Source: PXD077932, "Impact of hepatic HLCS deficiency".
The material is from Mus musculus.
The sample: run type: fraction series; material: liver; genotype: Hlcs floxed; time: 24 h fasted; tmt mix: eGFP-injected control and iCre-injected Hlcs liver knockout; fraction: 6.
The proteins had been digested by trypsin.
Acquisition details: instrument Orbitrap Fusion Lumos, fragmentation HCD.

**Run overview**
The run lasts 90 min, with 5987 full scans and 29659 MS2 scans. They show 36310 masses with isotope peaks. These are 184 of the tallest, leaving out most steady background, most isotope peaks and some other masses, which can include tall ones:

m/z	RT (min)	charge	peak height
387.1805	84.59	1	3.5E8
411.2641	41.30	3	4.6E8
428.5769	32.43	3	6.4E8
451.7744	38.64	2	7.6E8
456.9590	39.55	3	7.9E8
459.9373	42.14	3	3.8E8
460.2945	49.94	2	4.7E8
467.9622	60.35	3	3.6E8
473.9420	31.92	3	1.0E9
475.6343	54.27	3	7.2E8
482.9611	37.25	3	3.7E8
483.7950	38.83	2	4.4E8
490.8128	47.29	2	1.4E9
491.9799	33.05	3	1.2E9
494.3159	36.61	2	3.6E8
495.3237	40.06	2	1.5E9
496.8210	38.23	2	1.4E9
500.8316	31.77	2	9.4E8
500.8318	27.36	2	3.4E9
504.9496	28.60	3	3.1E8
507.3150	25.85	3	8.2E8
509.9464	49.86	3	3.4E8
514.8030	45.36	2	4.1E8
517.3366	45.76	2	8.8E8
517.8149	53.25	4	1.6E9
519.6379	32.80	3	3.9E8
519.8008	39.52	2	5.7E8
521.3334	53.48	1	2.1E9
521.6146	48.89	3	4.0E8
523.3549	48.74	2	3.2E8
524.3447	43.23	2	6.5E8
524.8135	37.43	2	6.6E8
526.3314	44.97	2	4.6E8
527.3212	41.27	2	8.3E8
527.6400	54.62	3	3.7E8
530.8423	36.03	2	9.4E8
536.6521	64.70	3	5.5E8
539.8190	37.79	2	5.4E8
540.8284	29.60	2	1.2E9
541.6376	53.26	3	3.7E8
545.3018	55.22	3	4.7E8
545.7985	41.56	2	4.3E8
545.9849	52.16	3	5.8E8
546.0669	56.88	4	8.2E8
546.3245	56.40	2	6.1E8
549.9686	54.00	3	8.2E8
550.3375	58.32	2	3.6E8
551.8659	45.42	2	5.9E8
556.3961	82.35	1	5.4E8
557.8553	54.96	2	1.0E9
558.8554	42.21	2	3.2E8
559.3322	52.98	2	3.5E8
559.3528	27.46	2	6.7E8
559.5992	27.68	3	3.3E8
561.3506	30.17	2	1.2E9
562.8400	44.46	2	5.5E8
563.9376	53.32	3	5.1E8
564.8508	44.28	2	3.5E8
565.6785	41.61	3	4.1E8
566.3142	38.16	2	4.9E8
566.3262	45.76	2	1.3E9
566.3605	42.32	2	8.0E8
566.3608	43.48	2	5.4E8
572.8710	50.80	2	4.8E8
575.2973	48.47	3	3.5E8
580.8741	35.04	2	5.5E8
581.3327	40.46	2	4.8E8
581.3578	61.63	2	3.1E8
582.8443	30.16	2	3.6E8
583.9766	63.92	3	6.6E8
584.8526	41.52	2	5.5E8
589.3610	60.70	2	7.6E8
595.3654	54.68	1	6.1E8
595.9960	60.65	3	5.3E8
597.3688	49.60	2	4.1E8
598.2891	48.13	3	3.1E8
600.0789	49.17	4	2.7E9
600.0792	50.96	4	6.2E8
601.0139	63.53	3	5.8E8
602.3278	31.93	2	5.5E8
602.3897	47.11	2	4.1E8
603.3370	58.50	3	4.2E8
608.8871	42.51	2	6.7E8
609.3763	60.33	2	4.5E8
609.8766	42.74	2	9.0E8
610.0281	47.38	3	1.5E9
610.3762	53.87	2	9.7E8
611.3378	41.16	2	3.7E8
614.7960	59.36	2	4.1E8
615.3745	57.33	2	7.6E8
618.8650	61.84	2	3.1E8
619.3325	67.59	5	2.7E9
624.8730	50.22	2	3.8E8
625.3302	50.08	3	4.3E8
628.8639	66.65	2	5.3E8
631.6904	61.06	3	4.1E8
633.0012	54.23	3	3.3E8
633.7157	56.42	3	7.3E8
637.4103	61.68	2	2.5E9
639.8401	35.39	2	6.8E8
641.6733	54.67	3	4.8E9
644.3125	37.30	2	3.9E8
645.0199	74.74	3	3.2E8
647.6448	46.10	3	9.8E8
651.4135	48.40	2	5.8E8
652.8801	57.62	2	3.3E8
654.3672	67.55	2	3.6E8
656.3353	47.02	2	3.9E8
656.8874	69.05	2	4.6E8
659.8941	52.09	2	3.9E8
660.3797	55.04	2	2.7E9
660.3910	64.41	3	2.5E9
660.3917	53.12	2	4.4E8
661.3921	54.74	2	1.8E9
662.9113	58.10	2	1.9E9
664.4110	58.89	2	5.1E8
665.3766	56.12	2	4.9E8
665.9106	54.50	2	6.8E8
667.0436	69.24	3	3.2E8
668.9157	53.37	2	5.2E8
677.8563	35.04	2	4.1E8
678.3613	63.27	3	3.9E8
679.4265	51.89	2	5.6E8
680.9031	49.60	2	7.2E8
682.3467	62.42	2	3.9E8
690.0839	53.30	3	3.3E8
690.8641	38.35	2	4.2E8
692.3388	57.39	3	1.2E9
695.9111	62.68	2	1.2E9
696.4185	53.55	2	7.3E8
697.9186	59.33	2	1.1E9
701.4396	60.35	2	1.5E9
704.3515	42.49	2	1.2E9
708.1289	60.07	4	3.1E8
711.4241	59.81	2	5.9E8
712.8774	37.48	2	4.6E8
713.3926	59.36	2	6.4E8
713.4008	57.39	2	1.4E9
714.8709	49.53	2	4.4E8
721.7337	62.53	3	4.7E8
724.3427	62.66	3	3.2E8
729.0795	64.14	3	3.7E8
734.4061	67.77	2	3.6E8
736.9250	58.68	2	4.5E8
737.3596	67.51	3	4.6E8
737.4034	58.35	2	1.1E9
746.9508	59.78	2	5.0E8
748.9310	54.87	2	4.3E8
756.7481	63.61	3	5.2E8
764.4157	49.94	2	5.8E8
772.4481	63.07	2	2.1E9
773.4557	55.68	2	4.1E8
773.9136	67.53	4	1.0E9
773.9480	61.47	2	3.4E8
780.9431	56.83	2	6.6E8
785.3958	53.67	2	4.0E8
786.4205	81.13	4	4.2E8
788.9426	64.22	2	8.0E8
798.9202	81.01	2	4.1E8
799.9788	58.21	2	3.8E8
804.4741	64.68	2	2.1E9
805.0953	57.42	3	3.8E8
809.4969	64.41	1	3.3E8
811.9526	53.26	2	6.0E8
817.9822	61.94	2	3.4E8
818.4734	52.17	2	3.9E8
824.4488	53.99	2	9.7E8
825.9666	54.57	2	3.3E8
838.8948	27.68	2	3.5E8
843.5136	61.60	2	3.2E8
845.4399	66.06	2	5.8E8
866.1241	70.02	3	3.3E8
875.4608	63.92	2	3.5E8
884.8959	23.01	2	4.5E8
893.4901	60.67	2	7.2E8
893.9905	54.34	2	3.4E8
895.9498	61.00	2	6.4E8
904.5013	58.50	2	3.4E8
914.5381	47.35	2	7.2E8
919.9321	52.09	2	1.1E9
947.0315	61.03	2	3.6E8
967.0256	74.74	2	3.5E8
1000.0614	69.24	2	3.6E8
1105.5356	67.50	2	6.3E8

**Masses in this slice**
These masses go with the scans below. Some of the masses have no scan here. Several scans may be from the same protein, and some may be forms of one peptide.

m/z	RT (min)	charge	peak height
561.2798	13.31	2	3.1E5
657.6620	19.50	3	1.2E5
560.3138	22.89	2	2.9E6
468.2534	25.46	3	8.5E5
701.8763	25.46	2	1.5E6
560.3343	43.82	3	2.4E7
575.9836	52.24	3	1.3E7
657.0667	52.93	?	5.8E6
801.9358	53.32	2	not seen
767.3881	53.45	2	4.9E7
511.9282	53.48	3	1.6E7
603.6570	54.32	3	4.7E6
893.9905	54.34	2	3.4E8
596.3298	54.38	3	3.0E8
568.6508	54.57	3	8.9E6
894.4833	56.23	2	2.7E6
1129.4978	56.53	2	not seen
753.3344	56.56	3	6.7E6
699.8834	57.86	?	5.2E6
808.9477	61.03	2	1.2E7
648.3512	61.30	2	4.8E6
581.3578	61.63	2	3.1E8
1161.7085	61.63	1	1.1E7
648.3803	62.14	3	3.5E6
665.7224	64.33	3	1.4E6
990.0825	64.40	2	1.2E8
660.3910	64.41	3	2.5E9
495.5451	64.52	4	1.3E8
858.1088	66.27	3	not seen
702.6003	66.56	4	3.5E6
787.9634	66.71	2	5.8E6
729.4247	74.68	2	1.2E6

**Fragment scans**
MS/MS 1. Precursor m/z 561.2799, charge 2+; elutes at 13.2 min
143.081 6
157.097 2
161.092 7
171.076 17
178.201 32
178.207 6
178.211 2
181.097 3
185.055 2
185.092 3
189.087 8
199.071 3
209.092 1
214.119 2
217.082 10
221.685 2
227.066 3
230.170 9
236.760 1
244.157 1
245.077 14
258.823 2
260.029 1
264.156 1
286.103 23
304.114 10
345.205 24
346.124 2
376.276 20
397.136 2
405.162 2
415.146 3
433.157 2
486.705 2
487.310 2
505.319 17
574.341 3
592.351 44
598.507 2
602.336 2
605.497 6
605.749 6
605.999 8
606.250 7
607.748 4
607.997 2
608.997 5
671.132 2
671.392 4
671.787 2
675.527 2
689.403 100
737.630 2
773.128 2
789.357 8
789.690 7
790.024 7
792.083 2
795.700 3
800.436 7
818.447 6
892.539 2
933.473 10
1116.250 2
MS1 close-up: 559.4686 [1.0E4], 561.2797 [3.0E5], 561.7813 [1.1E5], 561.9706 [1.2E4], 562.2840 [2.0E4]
Best candidate: STDEPSEK[TMT6plex] (confident, 99%)
Peak annotations:
* 157.097 = int(PS-CO)
* 161.092 = a2
* 171.076 = b2-H2O
* 185.092 = int(PS)
* 189.087 = b2
* 199.071 = int(TD-H2O)
* 217.082 = int(TD)
* 227.066 = int(DE-H2O)
* 230.170 = whole tag
* 245.077 = int(DE)
* 286.103 = b3-H2O
* 304.114 = b3
* 345.205 = y4++
* 346.124 = int(TDE)
* 376.276 = y1
* 405.162 = a4
* 415.146 = b4-H2O
* 433.157 = b4
* 487.310 = y2-H2O
* 505.319 = y2
* 574.341 = y3-H2O
* 592.351 = y3
* 671.392 = y4-H2O
* 689.403 = y4
* 800.436 = y5-H2O
* 818.447 = y5
* 933.473 = y6

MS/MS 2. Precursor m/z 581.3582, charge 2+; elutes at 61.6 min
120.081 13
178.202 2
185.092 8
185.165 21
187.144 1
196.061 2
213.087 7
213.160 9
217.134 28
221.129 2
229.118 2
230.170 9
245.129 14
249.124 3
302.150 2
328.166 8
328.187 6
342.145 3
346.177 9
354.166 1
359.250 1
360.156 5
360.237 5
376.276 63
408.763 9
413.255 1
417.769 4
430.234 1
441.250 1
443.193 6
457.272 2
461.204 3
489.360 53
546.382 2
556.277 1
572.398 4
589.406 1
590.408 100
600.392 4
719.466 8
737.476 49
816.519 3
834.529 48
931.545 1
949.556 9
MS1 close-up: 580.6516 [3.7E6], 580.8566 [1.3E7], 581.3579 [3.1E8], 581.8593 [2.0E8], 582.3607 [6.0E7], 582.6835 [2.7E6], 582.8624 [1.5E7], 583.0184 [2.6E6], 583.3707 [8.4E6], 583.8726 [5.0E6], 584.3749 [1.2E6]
Best candidate: DVLPFTLK[TMT6plex] (confident, 99%)
Peak annotations:
* 120.081 = Imm-F
* 185.165 = int(VL-CO)
* 213.160 = int(VL)
* 217.134 = int(PF-CO)
* 221.129 = int(FT-CO)
* 230.170 = whole tag
* 245.129 = int(PF)
* 249.124 = int(FT)
* 328.166 = int(PFT-H2O)
* 328.187 = b3
* 346.177 = int(PFT)
* 359.250 = y1-NH3
* 360.237 = y4-H2O++
* 376.276 = y1
* 408.763 = y5-H2O++
* 417.769 = y5++
* 489.360 = y2
* 572.398 = y3-H2O
* 590.408 = y3
* 719.466 = y4-H2O
* 737.476 = y4
* 816.519 = y5-H2O
* 834.529 = y5

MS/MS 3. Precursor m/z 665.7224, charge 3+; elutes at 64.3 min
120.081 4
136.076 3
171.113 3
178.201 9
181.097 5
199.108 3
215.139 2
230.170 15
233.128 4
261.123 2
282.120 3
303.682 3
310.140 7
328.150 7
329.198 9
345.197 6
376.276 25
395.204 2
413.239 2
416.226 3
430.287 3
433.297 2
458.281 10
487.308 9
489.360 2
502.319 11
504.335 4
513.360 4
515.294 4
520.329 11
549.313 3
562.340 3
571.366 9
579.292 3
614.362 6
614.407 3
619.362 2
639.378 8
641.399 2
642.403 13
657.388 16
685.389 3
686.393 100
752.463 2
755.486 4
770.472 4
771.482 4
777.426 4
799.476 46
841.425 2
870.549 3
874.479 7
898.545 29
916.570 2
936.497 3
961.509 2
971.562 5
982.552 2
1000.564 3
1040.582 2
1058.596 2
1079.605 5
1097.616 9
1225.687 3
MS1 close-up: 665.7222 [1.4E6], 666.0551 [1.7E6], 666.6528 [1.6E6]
Best candidate: [TMT6plex]-DILDIVPTEIH[Oxidation]QK[TMT6plex] (likely, 75%)
Peak annotations:
* 171.113 = int(PT-CO)
* 181.097 = int(PT-H2O)
* 199.108 = int(PT)
* 230.170 = whole tag
* 282.120 = int(H[Oxidation]Q)
* 310.140 = int(PTE-H2O)
* 328.150 = int(PTE)
* 329.198 = y3++
* 345.197 = b1
* 376.276 = y1
* 395.204 = int(IH[Oxidation]Q)
* 430.287 = a2
* 458.281 = b2
* 487.308 = y2-NH3
* 504.335 = y2
* 549.313 = y7++
* 571.366 = b3
* 639.378 = y3-H2O
* 657.388 = y3
* 686.393 = b4
* 752.463 = y4-H2O
* 770.472 = y4
* 771.482 = a5
* 799.476 = b5
* 870.549 = a6
* 898.545 = b6
* 982.552 = y6-H2O
* 1000.564 = y6
* 1079.605 = y7-H2O
* 1097.616 = y7
* 1225.687 = b9

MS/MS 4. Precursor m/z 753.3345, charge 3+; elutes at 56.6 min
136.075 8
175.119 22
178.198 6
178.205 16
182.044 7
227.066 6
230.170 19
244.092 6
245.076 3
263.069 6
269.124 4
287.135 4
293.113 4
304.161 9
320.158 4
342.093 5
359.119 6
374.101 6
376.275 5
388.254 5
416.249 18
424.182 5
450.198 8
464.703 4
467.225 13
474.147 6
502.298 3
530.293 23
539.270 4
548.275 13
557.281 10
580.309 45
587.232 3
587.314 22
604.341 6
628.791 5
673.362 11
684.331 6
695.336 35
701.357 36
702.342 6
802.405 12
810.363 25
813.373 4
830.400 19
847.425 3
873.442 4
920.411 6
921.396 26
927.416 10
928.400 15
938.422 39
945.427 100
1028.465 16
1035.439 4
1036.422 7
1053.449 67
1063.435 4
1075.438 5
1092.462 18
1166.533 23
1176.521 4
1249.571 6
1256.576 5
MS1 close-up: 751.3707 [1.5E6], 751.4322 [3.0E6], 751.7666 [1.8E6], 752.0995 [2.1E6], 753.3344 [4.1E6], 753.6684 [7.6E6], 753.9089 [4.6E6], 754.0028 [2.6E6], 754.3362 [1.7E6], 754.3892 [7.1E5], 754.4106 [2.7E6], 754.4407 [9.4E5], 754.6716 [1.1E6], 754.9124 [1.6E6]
Best candidate: [TMT6plex]-WNGNEDM[Oxidation]IDQDDLYER (confident, 99%)
Peak annotations:
* 136.075 = Imm-Y
* 175.119 = y1
* 227.066 = int(ED-H2O)
* 230.170 = whole tag
* 244.092 = int(NE)
* 245.076 = int(ED)
* 263.069 = int(DM[Oxidation])
* 287.135 = y2-NH3
* 293.113 = int(YE)
* 304.161 = y2
* 359.119 = int(NED)
* 388.254 = a1
* 416.249 = b1
* 450.198 = y3-NH3
* 467.225 = y3
* 474.147 = int(DQDD)
* 502.298 = a2
* 530.293 = b2
* 580.309 = y4
* 587.314 = b3
* 673.362 = a4
* 684.331 = b4-NH3
* 695.336 = y5
* 701.357 = b4
* 802.405 = a5
* 810.363 = y6
* 813.373 = b5-NH3
* 830.400 = b5
* 920.411 = y7-H2O
* 921.396 = y7-NH3
* 927.416 = b6-H2O
* 928.400 = b6-NH3
* 938.422 = y7
* 945.427 = b6
* 1028.465 = b7-CH4SO
* 1035.439 = y8-H2O
* 1036.422 = y8-NH3
* 1053.449 = y8
* 1075.438 = b7-NH3
* 1092.462 = b7
* 1166.533 = y9
* 1249.571 = y10-CH4SO
* 1256.576 = b9-CH4SO

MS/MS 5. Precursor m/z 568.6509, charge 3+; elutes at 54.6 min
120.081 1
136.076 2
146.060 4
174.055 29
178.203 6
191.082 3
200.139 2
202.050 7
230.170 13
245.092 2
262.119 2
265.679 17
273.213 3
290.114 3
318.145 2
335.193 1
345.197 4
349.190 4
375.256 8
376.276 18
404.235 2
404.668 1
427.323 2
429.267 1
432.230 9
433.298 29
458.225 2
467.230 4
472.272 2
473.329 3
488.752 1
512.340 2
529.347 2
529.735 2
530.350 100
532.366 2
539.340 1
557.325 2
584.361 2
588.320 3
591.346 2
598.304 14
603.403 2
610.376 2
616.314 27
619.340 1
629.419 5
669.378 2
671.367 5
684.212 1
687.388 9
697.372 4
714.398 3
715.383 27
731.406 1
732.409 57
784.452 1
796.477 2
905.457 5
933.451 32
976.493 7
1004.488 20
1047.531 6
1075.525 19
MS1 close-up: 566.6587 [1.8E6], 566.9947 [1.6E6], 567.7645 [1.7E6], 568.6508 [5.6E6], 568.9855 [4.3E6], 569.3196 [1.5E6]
Best candidate: [TMT6plex]-DSPSVW[Dioxidation]AAVPGK[TMT6plex] (probable, 90%)
Peak annotations:
* 230.170 = whole tag
* 262.119 = int(W[Dioxidation]A-CO)
* 265.679 = y3++
* 290.114 = int(W[Dioxidation]A)
* 318.145 = int(VW[Dioxidation])
* 345.197 = b1
* 376.276 = y1
* 404.235 = a2
* 432.230 = b2
* 433.298 = y2
* 512.340 = y3-H2O
* 530.350 = y3
* 588.320 = a4
* 598.304 = b4-H2O
* 616.314 = b4
* 629.419 = y4
* 671.367 = y11-H2O++
* 687.388 = a5
* 697.372 = b5-H2O
* 715.383 = b5
* 905.457 = a6
* 933.451 = b6
* 976.493 = a7
* 1004.488 = b7
* 1047.531 = a8
* 1075.525 = b8

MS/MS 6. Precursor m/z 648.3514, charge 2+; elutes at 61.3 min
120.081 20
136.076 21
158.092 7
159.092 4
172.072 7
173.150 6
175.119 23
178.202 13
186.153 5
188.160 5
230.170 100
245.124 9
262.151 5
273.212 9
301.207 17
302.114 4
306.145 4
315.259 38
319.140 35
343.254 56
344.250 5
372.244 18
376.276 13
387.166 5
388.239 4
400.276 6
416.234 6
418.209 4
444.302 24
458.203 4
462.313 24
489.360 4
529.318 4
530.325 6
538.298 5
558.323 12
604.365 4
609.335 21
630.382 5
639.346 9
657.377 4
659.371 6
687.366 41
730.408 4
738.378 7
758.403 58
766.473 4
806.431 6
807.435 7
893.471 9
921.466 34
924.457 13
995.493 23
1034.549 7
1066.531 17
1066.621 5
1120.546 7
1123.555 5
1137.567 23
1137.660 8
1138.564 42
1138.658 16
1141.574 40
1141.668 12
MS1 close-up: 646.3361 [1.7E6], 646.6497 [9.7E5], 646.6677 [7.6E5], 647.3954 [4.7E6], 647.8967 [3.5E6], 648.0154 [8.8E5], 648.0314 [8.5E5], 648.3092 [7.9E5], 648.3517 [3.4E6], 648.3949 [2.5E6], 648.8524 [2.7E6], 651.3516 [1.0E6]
Best candidate: [TMT6plex]-AAWEAYLSR (confident, 99%)
Peak annotations:
* 136.076 = Imm-Y
* 158.092 = y1-NH3
* 159.092 = Imm-W
* 175.119 = y1
* 230.170 = whole tag
* 245.124 = y2-NH3
* 262.151 = y2
* 273.212 = a1
* 301.207 = b1
* 344.250 = a2
* 372.244 = b2
* 387.166 = int(AWE)
* 458.203 = int(AWEA)
* 530.325 = a3
* 538.298 = y4
* 558.323 = b3
* 609.335 = y5
* 639.346 = precursor-H2O++
* 659.371 = a4
* 687.366 = b4
* 730.408 = a5
* 738.378 = y6
* 758.403 = b5
* 893.471 = a6
* 921.466 = b6
* 924.457 = y7
* 995.493 = y8
* 1034.549 = b7

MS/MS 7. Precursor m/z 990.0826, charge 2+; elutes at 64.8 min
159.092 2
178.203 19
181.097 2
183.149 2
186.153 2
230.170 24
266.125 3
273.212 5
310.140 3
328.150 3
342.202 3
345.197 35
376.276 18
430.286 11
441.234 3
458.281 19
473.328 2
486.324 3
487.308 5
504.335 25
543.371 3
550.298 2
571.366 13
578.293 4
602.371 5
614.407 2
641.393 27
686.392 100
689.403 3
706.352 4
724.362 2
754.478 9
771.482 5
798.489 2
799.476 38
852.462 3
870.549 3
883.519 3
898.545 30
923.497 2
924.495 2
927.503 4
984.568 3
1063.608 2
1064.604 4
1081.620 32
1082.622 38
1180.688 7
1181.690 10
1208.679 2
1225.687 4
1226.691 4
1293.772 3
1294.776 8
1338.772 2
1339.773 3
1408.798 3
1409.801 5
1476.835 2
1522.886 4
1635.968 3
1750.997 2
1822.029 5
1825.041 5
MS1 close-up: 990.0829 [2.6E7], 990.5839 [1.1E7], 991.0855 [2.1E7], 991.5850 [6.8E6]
Best candidate: [TMT6plex]-DILDIVPTEIHQK[TMT6plex] (confident, 99%)
Peak annotations:
* 230.170 = whole tag
* 266.125 = int(HQ)
* 310.140 = int(PTE-H2O)
* 328.150 = int(PTE)
* 342.202 = int(ILD)
* 345.197 = b1
* 376.276 = y1
* 430.286 = a2
* 441.234 = int(PTEI)
* 458.281 = b2
* 486.324 = y2-H2O
* 487.308 = y2-NH3
* 504.335 = y2
* 543.371 = a3
* 571.366 = b3
* 578.293 = int(PTEIH)
* 641.393 = y3
* 686.392 = b4
* 706.352 = int(PTEIHQ)
* 754.478 = y4
* 771.482 = a5
* 799.476 = b5
* 870.549 = a6
* 883.519 = y5
* 898.545 = b6
* 984.568 = y6
* 1063.608 = y7-H2O
* 1081.620 = y7
* 1082.622 = y7 isotope
* 1180.688 = y8
* 1225.687 = b9
* 1226.691 = b9 isotope
* 1293.772 = y9
* 1338.772 = b10
* 1339.773 = b10 isotope
* 1408.798 = y10

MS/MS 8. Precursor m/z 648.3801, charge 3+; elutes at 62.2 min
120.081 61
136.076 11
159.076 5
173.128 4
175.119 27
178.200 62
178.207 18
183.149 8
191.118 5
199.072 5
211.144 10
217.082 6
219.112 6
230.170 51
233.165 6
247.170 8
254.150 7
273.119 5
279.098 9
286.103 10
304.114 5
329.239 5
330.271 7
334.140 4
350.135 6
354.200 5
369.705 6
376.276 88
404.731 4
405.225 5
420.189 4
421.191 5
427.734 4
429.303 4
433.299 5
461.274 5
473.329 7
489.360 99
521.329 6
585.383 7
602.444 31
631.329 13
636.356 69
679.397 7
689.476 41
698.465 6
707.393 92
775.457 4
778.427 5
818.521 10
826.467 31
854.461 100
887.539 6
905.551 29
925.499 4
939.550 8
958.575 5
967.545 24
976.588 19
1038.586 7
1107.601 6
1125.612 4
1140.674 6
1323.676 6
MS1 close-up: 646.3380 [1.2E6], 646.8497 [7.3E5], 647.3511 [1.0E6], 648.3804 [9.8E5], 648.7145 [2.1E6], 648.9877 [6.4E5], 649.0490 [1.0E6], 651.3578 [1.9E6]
Best candidate: K[TMT6plex]YDAFLASESLIK[TMT6plex] (probable, 95%)
Peak annotations:
* 120.081 = Imm-F
* 136.076 = Imm-Y
* 159.076 = int(AS)
* 191.118 = int(AF-CO)
* 199.072 = int(SE-H2O)
* 217.082 = int(SE)
* 219.112 = int(AF)
* 230.170 = whole tag
* 279.098 = int(YD)
* 286.103 = int(SES-H2O)
* 304.114 = int(SES)
* 330.271 = a1
* 334.140 = int(DAF)
* 350.135 = int(YDA)
* 354.200 = b4++
* 376.276 = y1
* 427.734 = b5++
* 489.360 = y2
* 521.329 = b2
* 602.444 = y3
* 636.356 = b3
* 679.397 = a4
* 689.476 = y4
* 707.393 = b4
* 818.521 = y5
* 826.467 = a5
* 854.461 = b5
* 887.539 = y6-H2O
* 905.551 = y6
* 939.550 = a6
* 958.575 = y7-H2O
* 967.545 = b6
* 976.588 = y7
* 1038.586 = b7
* 1107.601 = b8-H2O
* 1125.612 = b8
* 1323.676 = b10-H2O

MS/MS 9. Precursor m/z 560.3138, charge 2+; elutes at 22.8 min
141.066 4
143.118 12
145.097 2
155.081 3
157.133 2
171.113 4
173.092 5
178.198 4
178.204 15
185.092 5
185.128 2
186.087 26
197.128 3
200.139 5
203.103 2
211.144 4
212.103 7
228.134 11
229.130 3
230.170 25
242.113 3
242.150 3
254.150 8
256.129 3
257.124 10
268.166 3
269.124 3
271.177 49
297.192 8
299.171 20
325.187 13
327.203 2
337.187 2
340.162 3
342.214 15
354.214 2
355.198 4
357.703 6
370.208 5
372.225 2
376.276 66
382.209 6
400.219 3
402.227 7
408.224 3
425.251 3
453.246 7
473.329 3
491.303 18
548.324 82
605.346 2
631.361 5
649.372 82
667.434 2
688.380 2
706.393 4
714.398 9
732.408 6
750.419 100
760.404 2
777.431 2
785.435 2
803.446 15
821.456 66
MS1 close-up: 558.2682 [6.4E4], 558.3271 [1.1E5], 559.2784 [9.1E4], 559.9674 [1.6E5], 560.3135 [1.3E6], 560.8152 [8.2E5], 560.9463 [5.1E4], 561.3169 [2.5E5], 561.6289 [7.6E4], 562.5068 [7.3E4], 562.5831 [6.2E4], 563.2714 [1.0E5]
Best candidate: AGGLATTGDK[TMT6plex] (confident, 99%)
Peak annotations:
* 143.118 = int(GL-CO)
* 145.097 = int(AT-CO)
* 155.081 = int(AT-H2O)
* 157.133 = int(LA-CO)
* 171.113 = int(GL)
* 173.092 = int(AT)
* 185.092 = int(TT-H2O)
* 185.128 = int(LA)
* 186.087 = b3
* 203.103 = int(TT)
* 228.134 = int(GGL)
* 230.170 = whole tag
* 242.150 = int(GLA)
* 271.177 = a4
* 299.171 = b4
* 342.214 = a5
* 370.208 = b5
* 376.276 = y1
* 402.227 = y6-H2O++
* 453.246 = b6-H2O
* 491.303 = y2
* 548.324 = y3
* 631.361 = y4-H2O
* 649.372 = y4
* 732.408 = y5-H2O
* 750.419 = y5
* 803.446 = y6-H2O
* 821.456 = y6

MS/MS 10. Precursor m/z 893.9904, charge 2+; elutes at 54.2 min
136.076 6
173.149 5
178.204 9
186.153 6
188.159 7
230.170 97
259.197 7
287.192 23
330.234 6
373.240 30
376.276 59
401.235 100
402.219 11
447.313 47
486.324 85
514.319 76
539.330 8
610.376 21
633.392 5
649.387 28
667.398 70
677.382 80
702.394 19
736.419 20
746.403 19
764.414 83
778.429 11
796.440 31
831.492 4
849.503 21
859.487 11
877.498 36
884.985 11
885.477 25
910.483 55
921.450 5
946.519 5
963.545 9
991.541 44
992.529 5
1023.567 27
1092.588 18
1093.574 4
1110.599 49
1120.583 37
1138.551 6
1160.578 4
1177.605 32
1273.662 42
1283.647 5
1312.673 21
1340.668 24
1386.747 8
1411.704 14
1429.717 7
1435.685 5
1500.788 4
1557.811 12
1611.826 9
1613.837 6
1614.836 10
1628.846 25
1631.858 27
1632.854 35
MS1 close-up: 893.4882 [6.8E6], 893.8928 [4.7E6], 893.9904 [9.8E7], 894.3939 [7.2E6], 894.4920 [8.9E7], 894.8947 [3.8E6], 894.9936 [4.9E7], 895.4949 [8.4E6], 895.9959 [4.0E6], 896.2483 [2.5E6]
Best candidate: [TMT6plex]-GNIYSLNEGYAK[TMT6plex] (confident, 99%)
Peak annotations:
* 136.076 = Imm-Y
* 230.170 = whole tag
* 259.197 = a1
* 287.192 = b1
* 373.240 = a2
* 376.276 = y1
* 401.235 = b2
* 447.313 = y2
* 486.324 = a3
* 514.319 = b3
* 610.376 = y3
* 649.387 = y4-H2O
* 667.398 = y4
* 677.382 = b4
* 736.419 = a5
* 746.403 = b5-H2O
* 764.414 = b5
* 778.429 = y5-H2O
* 796.440 = y5
* 849.503 = a6
* 859.487 = b6-H2O
* 877.498 = b6
* 884.985 = precursor-H2O++
* 885.477 = precursor-NH3++
* 910.483 = y6
* 963.545 = a7
* 991.541 = b7
* 1023.567 = y7
* 1092.588 = y8-H2O
* 1093.574 = y8-NH3
* 1110.599 = y8
* 1120.583 = b8
* 1160.578 = b9-NH3
* 1177.605 = b9
* 1273.662 = y9
* 1312.673 = a10
* 1340.668 = b10
* 1386.747 = y10
* 1411.704 = b11
* 1500.788 = y11

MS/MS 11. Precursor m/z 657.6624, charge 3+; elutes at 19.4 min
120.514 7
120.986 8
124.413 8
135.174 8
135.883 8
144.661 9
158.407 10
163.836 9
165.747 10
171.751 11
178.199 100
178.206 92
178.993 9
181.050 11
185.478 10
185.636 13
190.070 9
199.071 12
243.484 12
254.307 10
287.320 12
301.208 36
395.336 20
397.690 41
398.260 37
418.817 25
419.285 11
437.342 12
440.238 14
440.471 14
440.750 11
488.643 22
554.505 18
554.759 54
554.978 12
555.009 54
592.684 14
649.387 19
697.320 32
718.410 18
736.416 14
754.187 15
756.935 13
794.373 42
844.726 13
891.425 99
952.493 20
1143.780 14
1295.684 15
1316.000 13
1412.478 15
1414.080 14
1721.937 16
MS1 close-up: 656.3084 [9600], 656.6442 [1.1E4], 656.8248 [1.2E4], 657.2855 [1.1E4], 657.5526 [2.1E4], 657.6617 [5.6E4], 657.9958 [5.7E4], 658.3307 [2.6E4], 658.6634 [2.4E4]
Best candidate: [TMT6plex]-APPPGSESQPPPC[Carbamidomethyl]HGAR (confident, 99%)
Peak annotations:
* 301.208 = b1
* 397.690 = y7++
* 398.260 = b2
* 440.238 = y4
* 649.387 = b5
* 697.320 = y6
* 718.410 = b6-H2O
* 736.416 = b6
* 794.373 = y7
* 891.425 = y8
* 952.493 = b8

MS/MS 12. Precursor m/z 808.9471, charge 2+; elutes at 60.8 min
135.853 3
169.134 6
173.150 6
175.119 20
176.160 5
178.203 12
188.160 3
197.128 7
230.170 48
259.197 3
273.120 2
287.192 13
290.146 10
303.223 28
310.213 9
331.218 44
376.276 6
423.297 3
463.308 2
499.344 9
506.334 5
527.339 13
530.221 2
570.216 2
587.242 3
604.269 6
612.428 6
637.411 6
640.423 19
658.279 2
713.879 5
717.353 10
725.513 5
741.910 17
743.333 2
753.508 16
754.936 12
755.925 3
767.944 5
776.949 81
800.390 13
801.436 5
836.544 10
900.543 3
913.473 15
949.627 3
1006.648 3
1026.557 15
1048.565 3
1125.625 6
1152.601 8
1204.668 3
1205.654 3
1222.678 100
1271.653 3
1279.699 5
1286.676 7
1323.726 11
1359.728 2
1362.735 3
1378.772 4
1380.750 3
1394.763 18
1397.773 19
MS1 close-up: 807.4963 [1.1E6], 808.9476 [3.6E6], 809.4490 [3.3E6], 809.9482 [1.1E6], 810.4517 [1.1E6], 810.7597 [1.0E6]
Best candidate: [TMT6plex]-TPVLLM[Oxidation]LGQEDR (confident, 99%)
Peak annotations:
* 175.119 = y1
* 230.170 = whole tag
* 273.120 = y2-NH3
* 290.146 = y2
* 303.223 = a1
* 310.213 = int(PVL)
* 331.218 = b1
* 423.297 = int(PVLL)
* 499.344 = a3
* 527.339 = b3
* 530.221 = y4-NH3
* 587.242 = y5-NH3
* 604.269 = y5
* 612.428 = a4
* 640.423 = b4
* 717.353 = y6
* 725.513 = a5
* 753.508 = b5
* 776.949 = precursor-CH4SO++
* 800.390 = y7-CH4SO
* 836.544 = b6-CH4SO
* 900.543 = b6
* 913.473 = y8-CH4SO
* 949.627 = b7-CH4SO
* 1006.648 = b8-CH4SO
* 1026.557 = y9-CH4SO
* 1125.625 = y10-CH4SO
* 1222.678 = y11-CH4SO
* 1286.676 = y11
* 1378.772 = b11-CH4SO

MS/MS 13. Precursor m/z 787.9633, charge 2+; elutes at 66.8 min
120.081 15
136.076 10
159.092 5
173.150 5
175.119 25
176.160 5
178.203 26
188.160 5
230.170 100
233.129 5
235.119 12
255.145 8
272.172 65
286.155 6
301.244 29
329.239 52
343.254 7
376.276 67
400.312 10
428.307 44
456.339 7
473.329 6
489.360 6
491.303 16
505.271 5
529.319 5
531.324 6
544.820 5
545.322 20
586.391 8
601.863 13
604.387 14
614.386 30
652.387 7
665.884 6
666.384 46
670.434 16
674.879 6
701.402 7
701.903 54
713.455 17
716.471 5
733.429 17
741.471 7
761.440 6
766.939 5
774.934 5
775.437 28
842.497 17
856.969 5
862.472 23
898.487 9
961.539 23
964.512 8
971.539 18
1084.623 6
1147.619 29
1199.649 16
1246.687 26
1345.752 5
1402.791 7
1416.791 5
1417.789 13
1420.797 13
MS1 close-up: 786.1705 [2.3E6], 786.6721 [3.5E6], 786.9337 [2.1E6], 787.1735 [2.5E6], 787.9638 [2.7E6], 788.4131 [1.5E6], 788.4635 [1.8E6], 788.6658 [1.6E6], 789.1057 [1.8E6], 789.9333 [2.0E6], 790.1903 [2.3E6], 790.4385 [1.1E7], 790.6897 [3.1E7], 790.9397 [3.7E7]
Best candidate: [TMT6plex]-VVWVEEIDK[TMT6plex] (possible, 50%) / [TMT6plex]-VVWVEELDK[TMT6plex] (possible, 50%)
I/L variants: identical fragment masses.
Peak annotations (first sequence):
* 159.092 = Imm-W
* 230.170 = whole tag
* 286.155 = int(VW)
* 301.244 = a1
* 329.239 = b1
* 376.276 = y1
* 400.312 = a2
* 428.307 = b2
* 491.303 = y2
* 586.391 = a3
* 604.387 = y3
* 614.386 = b3
* 713.455 = b4
* 733.429 = y4
* 842.497 = b5
* 862.472 = y5
* 961.539 = y6
* 971.539 = b6
* 1084.623 = b7
* 1147.619 = y7
* 1199.649 = b8
* 1246.687 = y8

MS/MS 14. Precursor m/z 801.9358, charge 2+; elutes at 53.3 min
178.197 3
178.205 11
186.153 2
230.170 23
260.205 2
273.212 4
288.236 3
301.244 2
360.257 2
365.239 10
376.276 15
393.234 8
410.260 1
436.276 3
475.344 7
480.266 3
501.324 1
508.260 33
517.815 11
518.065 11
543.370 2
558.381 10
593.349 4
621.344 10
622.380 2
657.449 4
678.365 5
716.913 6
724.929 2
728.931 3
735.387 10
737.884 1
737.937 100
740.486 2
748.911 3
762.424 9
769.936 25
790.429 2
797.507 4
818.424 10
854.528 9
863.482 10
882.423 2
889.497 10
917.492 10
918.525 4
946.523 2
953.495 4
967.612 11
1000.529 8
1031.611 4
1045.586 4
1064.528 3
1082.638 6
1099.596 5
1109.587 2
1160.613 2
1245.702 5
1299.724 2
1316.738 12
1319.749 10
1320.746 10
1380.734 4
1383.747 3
Best candidate: [TMT6plex]-YDLGGM[Oxidation]VM[Oxidation]VK[TMT6plex] (confident, 99%)
Peak annotations:
* 230.170 = whole tag
* 365.239 = a1
* 376.276 = y1
* 393.234 = b1
* 475.344 = y2
* 480.266 = a2
* 508.260 = b2
* 558.381 = y3-CH4SO
* 593.349 = a3
* 621.344 = b3
* 622.380 = y3
* 657.449 = y4-CH4SO
* 678.365 = b4
* 735.387 = b5
* 769.936 = precursor-CH4SO++
* 818.424 = b6-CH4SO
* 882.423 = b6
* 917.492 = b7-CH4SO
* 918.525 = y7-CH4SO
* 1031.611 = y8-CH4SO
* 1064.528 = b8-CH4SO

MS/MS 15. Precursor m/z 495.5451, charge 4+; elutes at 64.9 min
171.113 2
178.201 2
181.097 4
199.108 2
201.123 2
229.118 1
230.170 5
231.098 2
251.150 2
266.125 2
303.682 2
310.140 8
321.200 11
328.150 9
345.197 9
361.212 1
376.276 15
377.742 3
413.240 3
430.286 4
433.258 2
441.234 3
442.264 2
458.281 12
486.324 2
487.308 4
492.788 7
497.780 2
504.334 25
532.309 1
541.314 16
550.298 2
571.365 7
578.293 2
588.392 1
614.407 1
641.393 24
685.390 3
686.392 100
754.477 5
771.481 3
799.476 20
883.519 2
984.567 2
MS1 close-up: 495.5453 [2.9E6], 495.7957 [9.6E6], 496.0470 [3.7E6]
Same neutral mass as scan 7, in a different charge state and at about the same time. The peaks in common include scan 7's b4, b5, y1, y2, y3, y4, y5 and y6.
Best candidate: [TMT6plex]-DILDIVPTEIHQK[TMT6plex] (confident, 99%)
Peak annotations:
* 171.113 = int(PT-CO)
* 181.097 = int(PT-H2O)
* 199.108 = int(PT)
* 201.123 = int(LD-CO)
* 229.118 = int(LD)
* 230.170 = whole tag
* 231.098 = int(TE)
* 251.150 = int(IH)
* 266.125 = int(HQ)
* 310.140 = int(PTE-H2O)
* 321.200 = y3++
* 328.150 = int(PTE)
* 345.197 = b1
* 361.212 = y7+++
* 376.276 = y1
* 377.742 = y4++
* 430.286 = a2
* 433.258 = y5-H2O++
* 441.234 = int(PTEI)
* 442.264 = y5++
* 458.281 = b2
* 486.324 = y2-H2O
* 487.308 = y2-NH3
* 492.788 = y6++
* 504.334 = y2
* 532.309 = y7-H2O++
* 541.314 = y7++
* 571.365 = b3
* 578.293 = int(PTEIH)
* 641.393 = y3
* 686.392 = b4
* 754.477 = y4
* 771.481 = a5
* 799.476 = b5
* 883.519 = y5
* 984.567 = y6

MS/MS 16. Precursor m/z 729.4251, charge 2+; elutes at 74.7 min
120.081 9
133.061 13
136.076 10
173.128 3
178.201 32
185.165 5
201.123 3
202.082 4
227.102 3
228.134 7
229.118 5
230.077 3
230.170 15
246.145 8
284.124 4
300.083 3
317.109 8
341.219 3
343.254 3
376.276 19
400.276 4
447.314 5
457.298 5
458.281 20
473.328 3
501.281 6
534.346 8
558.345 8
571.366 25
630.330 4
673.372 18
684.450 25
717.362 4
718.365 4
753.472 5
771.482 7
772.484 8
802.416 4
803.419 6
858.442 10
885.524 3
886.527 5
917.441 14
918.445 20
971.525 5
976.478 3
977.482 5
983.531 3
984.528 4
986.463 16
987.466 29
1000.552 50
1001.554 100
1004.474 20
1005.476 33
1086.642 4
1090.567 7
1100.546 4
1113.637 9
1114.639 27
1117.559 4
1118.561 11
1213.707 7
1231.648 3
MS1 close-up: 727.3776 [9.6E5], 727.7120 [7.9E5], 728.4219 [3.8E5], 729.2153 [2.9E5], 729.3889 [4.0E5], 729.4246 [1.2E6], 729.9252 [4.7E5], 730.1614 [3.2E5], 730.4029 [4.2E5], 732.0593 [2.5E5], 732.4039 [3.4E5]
Best candidate: [TMT6plex]-LDILSNDLVIN (confident, 99%)
Peak annotations:
* 133.061 = y1
* 228.134 = y2-H2O
* 229.118 = y2-NH3
* 230.170 = whole tag
* 246.145 = y2
* 317.109 = int(SND)
* 343.254 = b1
* 458.281 = b2
* 571.366 = b3
* 684.450 = b4
* 753.472 = b5-H2O
* 771.482 = b5
* 885.524 = b6
* 983.531 = b7-NH3
* 1000.552 = b7
* 1113.637 = b8

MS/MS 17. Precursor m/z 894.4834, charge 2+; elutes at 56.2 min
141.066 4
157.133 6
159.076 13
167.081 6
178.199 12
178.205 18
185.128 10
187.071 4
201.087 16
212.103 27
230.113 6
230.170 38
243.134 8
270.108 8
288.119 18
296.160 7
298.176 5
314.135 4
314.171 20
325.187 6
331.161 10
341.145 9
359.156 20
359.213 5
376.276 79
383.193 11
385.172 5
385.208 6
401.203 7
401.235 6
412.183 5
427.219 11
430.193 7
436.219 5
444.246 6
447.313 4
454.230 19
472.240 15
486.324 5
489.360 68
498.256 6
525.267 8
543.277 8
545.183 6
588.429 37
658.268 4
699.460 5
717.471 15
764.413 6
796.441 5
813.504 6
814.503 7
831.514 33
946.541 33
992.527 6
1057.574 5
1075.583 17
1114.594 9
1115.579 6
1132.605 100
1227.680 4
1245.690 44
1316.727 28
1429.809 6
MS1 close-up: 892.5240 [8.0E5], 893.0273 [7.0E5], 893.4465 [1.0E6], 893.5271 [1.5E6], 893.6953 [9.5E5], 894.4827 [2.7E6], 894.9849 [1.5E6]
Against scan 10, this peptide measures about 0.99 Da heavier. The peaks in common include that scan's b2, b5, y1, y2 and y5. Moved by the same mass: scan 10's b7 to 992.527.
Best candidate: [TMT6plex]-GNIYSLN[Deamidated]EGYAK[TMT6plex] (possible, 55%)
Peak annotations:
* 230.170 = whole tag
* 376.276 = y1
* 401.235 = b2
* 447.313 = y2
* 486.324 = a3
* 764.413 = b5
* 796.441 = y5
* 992.527 = b7

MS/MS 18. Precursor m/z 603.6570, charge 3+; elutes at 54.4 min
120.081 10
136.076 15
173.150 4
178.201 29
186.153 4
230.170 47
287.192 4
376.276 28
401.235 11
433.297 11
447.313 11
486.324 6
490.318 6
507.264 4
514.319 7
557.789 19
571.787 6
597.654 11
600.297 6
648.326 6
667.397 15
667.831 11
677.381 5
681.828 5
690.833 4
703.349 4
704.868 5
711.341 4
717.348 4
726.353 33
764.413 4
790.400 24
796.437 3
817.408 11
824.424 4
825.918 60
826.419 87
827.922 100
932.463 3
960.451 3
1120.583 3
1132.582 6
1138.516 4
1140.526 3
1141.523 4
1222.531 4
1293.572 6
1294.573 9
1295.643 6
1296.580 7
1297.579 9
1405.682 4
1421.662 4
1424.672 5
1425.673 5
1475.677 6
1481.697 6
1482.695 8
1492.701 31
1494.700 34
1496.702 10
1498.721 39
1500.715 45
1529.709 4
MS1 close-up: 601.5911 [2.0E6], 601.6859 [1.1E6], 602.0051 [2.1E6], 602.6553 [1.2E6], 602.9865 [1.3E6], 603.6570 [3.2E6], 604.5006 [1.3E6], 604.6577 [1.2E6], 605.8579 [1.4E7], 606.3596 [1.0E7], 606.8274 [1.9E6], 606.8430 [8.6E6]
Compared with scan 10, this peptide measures about 21.98 Da heavier. Recurring here: scan 10's b1, b2, b3, b4, b5, y1, y2 and y4. Shifted by that mass: scan 10's y6 to 932.463, y8 to 1132.582, y9 to 1295.643.
Best candidate: [TMT6plex]-GNIYSLNEGYAK[TMT6plex] with a sodium ion in place of a proton (+21.982 Da); the site is not settled (probable, 90%)
Peak annotations:
* 136.076 = Imm-Y
* 230.170 = whole tag
* 287.192 = b1
* 376.276 = y1
* 401.235 = b2
* 447.313 = y2
* 486.324 = a3
* 514.319 = b3
* 557.789 = y8-H2O++
* 597.654 = precursor-H2O+++
* 648.326 = y9++
* 667.397 = y4
* 677.381 = b4
* 704.868 = y10++
* 764.413 = b5
* 932.463 = y6
* 1132.582 = y8
* 1295.643 = y9

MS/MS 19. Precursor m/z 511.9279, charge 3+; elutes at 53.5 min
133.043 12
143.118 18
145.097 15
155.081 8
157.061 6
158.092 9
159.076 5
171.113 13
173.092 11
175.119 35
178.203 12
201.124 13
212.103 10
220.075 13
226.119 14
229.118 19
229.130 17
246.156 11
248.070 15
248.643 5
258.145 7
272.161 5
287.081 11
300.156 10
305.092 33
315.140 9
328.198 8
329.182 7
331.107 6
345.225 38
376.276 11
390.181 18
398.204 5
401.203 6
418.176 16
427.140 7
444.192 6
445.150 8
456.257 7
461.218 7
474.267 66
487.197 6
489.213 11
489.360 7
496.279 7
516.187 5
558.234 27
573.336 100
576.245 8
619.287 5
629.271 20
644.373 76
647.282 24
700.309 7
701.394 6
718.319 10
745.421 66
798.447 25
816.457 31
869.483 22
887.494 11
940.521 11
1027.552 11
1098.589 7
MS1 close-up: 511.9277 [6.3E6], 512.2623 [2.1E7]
Best candidate: C[Carbamidomethyl]SGIASAAATAVEVAR (confident, 99%)
Peak annotations:
* 133.043 = a1
* 143.118 = int(GI-CO)
* 145.097 = int(AT-CO)
* 155.081 = int(AT-H2O)
* 158.092 = y1-NH3
* 159.076 = int(AS)
* 171.113 = int(GI)
* 173.092 = int(AT)
* 175.119 = y1
* 201.124 = int(VE-CO)
* 220.075 = a2
* 229.118 = int(VE)
* 229.130 = y2-NH3
* 246.156 = y2
* 248.070 = b2
* 258.145 = int(SGI)
* 272.161 = int(IAS)
* 287.081 = b3-H2O
* 300.156 = int(AVE)
* 305.092 = b3
* 328.198 = y3-NH3
* 329.182 = int(SGIA)
* 345.225 = y3
* 390.181 = a4
* 401.203 = int(TAVE)
* 418.176 = b4
* 456.257 = y4-H2O
* 461.218 = a5
* 474.267 = y4
* 489.213 = b5
* 558.234 = b6-H2O
* 573.336 = y5
* 576.245 = b6
* 619.287 = a7
* 629.271 = b7-H2O
* 644.373 = y6
* 647.282 = b7
* 700.309 = b8-H2O
* 718.319 = b8
* 745.421 = y7
* 798.447 = y8-H2O
* 816.457 = y8
* 869.483 = y9-H2O
* 887.494 = y9
* 940.521 = y10-H2O
* 1027.552 = y11-H2O
* 1098.589 = y12-H2O

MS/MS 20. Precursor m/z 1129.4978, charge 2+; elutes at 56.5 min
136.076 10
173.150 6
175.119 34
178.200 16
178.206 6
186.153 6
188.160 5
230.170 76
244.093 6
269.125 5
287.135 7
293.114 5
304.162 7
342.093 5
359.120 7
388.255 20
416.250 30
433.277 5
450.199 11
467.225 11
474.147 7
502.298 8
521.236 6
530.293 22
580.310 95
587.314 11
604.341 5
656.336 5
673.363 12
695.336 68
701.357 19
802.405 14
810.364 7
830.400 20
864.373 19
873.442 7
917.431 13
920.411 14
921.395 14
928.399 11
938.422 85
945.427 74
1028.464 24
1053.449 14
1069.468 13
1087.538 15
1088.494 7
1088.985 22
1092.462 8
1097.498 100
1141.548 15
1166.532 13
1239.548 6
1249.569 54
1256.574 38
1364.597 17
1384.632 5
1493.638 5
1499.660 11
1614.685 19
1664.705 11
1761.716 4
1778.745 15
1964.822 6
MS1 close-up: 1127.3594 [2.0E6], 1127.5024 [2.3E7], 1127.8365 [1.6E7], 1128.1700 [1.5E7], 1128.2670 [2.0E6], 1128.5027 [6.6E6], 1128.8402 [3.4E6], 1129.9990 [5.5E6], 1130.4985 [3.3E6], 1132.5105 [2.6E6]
The same neutral mass as scan 4, in a different charge state and at about the same time. Shared peaks include scan 4's y2, y3, y4, y5, y6, y7, y8 and y9.
Best candidate: [TMT6plex]-WNGNEDM[Oxidation]IDQDDLYER (confident, 99%)
Peak annotations:
* 136.076 = Imm-Y
* 175.119 = y1
* 230.170 = whole tag
* 244.093 = int(NE)
* 287.135 = y2-NH3
* 293.114 = int(YE)
* 304.162 = y2
* 359.120 = int(NED)
* 388.255 = a1
* 416.250 = b1
* 450.199 = y3-NH3
* 467.225 = y3
* 474.147 = int(DQDD)
* 502.298 = a2
* 530.293 = b2
* 580.310 = y4
* 587.314 = b3
* 673.363 = a4
* 695.336 = y5
* 701.357 = b4
* 802.405 = a5
* 810.364 = y6
* 830.400 = b5
* 917.431 = a6
* 920.411 = y7-H2O
* 921.395 = y7-NH3
* 928.399 = b6-NH3
* 938.422 = y7
* 945.427 = b6
* 1028.464 = b7-CH4SO
* 1053.449 = y8
* 1092.462 = b7
* 1097.498 = precursor-CH4SO++
* 1141.548 = b8-CH4SO
* 1166.532 = y9
* 1249.569 = y10-CH4SO
* 1256.574 = b9-CH4SO
* 1364.597 = y11-CH4SO
* 1384.632 = b10-CH4SO
* 1493.638 = y12-CH4SO
* 1499.660 = b11-CH4SO
* 1614.685 = b12-CH4SO
* 1664.705 = y14-CH4SO
* 1778.745 = y15-CH4SO

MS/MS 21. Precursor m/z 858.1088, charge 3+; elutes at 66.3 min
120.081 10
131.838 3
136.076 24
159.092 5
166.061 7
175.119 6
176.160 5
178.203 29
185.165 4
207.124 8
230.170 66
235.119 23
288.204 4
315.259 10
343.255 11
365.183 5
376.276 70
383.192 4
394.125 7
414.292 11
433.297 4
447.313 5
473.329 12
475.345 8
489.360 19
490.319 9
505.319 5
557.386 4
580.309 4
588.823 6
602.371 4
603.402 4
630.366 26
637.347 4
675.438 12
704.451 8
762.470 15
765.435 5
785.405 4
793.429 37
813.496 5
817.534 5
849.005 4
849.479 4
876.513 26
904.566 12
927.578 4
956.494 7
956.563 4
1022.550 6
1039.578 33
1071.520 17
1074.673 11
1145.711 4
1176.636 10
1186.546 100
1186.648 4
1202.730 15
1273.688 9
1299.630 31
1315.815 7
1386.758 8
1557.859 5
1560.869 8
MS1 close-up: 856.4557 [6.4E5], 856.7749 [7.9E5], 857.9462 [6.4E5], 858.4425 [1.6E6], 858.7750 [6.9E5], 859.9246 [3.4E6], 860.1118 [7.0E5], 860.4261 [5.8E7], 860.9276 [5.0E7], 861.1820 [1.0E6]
Best candidate: [TMT6plex]-IASEYYDDLPHYNSWIK[TMT6plex] (confident, 99%)
Peak annotations:
* 136.076 = Imm-Y
* 159.092 = Imm-W
* 207.124 = int(PH-CO)
* 230.170 = whole tag
* 235.119 = int(PH)
* 315.259 = a1
* 343.255 = b1
* 376.276 = y1
* 394.125 = int(YDD)
* 414.292 = b2
* 473.329 = a3
* 489.360 = y2
* 580.309 = y7-NH3++
* 588.823 = y7++
* 602.371 = a4
* 630.366 = b4
* 637.347 = y8++
* 675.438 = y3
* 762.470 = y4
* 765.435 = a5
* 793.429 = b5
* 876.513 = y5
* 956.494 = b6
* 1022.550 = y6-NH3
* 1039.578 = y6
* 1071.520 = b7
* 1176.636 = y7
* 1186.546 = b8
* 1273.688 = y8
* 1299.630 = b9

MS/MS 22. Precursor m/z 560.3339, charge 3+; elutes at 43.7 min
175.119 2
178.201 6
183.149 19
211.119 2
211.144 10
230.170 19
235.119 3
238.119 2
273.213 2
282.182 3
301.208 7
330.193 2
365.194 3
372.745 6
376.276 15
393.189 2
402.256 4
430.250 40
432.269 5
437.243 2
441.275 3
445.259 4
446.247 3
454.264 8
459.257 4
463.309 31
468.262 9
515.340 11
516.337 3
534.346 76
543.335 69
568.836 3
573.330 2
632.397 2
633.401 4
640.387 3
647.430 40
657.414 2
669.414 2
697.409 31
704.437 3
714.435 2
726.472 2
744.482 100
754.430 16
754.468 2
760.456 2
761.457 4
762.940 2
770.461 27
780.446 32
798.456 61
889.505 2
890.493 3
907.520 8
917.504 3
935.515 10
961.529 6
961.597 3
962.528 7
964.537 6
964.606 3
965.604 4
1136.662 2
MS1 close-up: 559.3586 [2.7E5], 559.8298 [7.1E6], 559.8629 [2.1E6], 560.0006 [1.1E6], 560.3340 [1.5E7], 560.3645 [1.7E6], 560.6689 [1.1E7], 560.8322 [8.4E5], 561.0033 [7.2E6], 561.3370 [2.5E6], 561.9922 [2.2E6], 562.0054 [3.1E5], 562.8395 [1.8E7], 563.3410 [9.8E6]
Best candidate: [TMT6plex]-AELPGTHPLASK[TMT6plex] (confident, 99%)
Peak annotations:
* 183.149 = int(LP-CO)
* 211.144 = int(LP)
* 230.170 = whole tag
* 235.119 = int(HP)
* 273.213 = a1
* 282.182 = int(PLA)
* 301.208 = b1
* 372.745 = y5++
* 376.276 = y1
* 393.189 = int(PGTH)
* 402.256 = a2
* 430.250 = b2
* 432.269 = y6-H2O++
* 441.275 = y6++
* 459.257 = b7-H2O++
* 463.309 = y2
* 468.262 = b7++
* 515.340 = a3
* 516.337 = y3-H2O
* 534.346 = y3
* 543.335 = b3
* 568.836 = y9++
* 573.330 = b9++
* 640.387 = b4
* 647.430 = y4
* 669.414 = a5
* 697.409 = b5
* 726.472 = y5-H2O
* 744.482 = y5
* 770.461 = a6
* 780.446 = b6-H2O
* 798.456 = b6
* 907.520 = a7
* 917.504 = b7-H2O
* 935.515 = b7
* 1136.662 = y9

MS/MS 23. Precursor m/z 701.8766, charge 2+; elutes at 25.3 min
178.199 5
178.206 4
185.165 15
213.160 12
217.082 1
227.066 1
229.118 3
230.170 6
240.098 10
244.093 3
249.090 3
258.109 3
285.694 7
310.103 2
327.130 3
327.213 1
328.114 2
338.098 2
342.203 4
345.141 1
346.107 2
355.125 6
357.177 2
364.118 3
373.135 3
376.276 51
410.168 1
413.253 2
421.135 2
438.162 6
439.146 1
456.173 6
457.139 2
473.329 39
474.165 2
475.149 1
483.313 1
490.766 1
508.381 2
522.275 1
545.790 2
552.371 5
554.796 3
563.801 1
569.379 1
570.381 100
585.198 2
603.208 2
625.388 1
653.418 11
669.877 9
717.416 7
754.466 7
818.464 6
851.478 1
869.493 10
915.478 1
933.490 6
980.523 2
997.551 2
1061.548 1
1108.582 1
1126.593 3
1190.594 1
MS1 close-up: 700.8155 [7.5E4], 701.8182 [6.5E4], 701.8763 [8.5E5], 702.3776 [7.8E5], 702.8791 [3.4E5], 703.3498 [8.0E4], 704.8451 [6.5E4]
Best candidate: IVEQDTM[Oxidation]PPK[TMT6plex] (confident, 99%)
Peak annotations:
* 185.165 = a2
* 213.160 = b2
* 217.082 = int(DT)
* 229.118 = int(VE)
* 230.170 = whole tag
* 240.098 = int(EQ-H2O)
* 244.093 = int(QD)
* 249.090 = int(TM[Oxidation])
* 258.109 = int(EQ)
* 327.130 = int(QDT-H2O)
* 342.203 = b3
* 345.141 = int(QDT)
* 346.107 = int(DTM[Oxidation]-H2O)
* 355.125 = int(EQD-H2O)
* 357.177 = int(VEQ)
* 364.118 = int(DTM[Oxidation])
* 373.135 = int(EQD)
* 376.276 = y1
* 473.329 = y2
* 522.275 = y7-H2O++
* 552.371 = y3-H2O
* 570.381 = y3
* 653.418 = y4-CH4SO
* 669.877 = precursor-CH4SO++
* 717.416 = y4
* 754.466 = y5-CH4SO
* 818.464 = y5
* 869.493 = y6-CH4SO
* 915.478 = y6-H2O
* 933.490 = y6
* 997.551 = y7-CH4SO
* 1061.548 = y7
* 1126.593 = y8-CH4SO
* 1190.594 = y8

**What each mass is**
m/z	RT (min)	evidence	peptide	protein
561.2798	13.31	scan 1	STDEPSEK[TMT6plex]	Fbp1
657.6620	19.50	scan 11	[TMT6plex]-APPPGSESQPPPC[Carbamidomethyl]HGAR	Rin2
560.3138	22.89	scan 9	AGGLATTGDK[TMT6plex]	Fbp1
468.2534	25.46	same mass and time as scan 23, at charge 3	IVEQDTM[Oxidation]PPK[TMT6plex]	Ddx3x (or a close relative)
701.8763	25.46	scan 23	IVEQDTM[Oxidation]PPK[TMT6plex]	Ddx3x (or a close relative)
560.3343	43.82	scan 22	[TMT6plex]-AELPGTHPLASK[TMT6plex]	Umps
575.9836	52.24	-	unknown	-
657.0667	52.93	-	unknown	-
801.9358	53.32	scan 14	[TMT6plex]-YDLGGM[Oxidation]VM[Oxidation]VK[TMT6plex]	Qprt
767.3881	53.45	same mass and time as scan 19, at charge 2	C[Carbamidomethyl]SGIASAAATAVEVAR	Qprt
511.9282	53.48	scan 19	C[Carbamidomethyl]SGIASAAATAVEVAR	Qprt
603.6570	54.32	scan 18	[TMT6plex]-GNIYSLNEGYAK[TMT6plex] plus a sodium ion in place of a proton (+21.982 Da), site not determined	Fbp1
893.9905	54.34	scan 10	[TMT6plex]-GNIYSLNEGYAK[TMT6plex]	Fbp1
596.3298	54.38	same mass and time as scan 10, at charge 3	[TMT6plex]-GNIYSLNEGYAK[TMT6plex]	Fbp1
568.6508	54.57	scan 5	[TMT6plex]-DSPSVW[Dioxidation]AAVPGK[TMT6plex]	Pfn1
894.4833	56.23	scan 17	[TMT6plex]-GNIYSLN[Deamidated]EGYAK[TMT6plex] (uncertain)	Fbp1, if the peptide is right
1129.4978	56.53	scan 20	[TMT6plex]-WNGNEDM[Oxidation]IDQDDLYER	Pcyox1
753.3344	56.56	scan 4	[TMT6plex]-WNGNEDM[Oxidation]IDQDDLYER	Pcyox1
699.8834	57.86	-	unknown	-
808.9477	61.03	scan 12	[TMT6plex]-TPVLLM[Oxidation]LGQEDR	Apeh
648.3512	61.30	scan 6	[TMT6plex]-AAWEAYLSR	Umps
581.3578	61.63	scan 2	DVLPFTLK[TMT6plex]	Rin2
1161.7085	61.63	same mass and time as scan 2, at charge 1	DVLPFTLK[TMT6plex]	Rin2
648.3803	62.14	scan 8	K[TMT6plex]YDAFLASESLIK[TMT6plex]	Rpl10a
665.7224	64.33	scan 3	[TMT6plex]-DILDIVPTEIH[Oxidation]QK[TMT6plex] (uncertain)	Fbp1, if the peptide is right
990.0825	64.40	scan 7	[TMT6plex]-DILDIVPTEIHQK[TMT6plex]	Fbp1
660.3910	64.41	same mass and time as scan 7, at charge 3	[TMT6plex]-DILDIVPTEIHQK[TMT6plex]	Fbp1
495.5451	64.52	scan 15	[TMT6plex]-DILDIVPTEIHQK[TMT6plex]	Fbp1
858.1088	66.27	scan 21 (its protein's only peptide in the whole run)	[TMT6plex]-IASEYYDDLPHYNSWIK[TMT6plex]	Degs1 (rests on one peptide)
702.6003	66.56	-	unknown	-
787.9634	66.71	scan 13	[TMT6plex]-VVWVEEIDK[TMT6plex] (I or L uncertain)	Ddx3x (or a close relative)
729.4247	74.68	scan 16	[TMT6plex]-LDILSNDLVIN	Fbp1

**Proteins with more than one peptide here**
- Scans 1, 7, 9, 10, 15, 16 and 18: 5 peptides of Fructose-1,6-bisphosphatase 1 (Fbp1, Q9QXD6). These scans cover residues 74-84, 144-151, 207-218 and 292-314 of its 338 residues. Scans 3 and 17 may belong here too.
- Scans 2 and 11: 2 peptides of Ras and Rab interactor 2 (Rin2, Q9D684). These scans cover residues 180-187 and 419-435 of its 903 residues.
- Scans 6 and 22: 2 peptides of Uridine 5'-monophosphate synthase (Umps, P13439). These scans cover residues 231-242 and 469-477 of its 481 residues.
- Scans 13 and 23: 2 peptides of ATP-dependent RNA helicase DDX3X (Ddx3x, Q62167). These scans cover residues 364-373 and 419-427 of its 662 residues. Each could also come from a close relative.
- Scans 14 and 19: 2 peptides of Nicotinate-nucleotide pyrophosphorylase [carboxylating] (Qprt, Q91X91). These scans cover residues 111-126 and 162-171 of its 299 residues.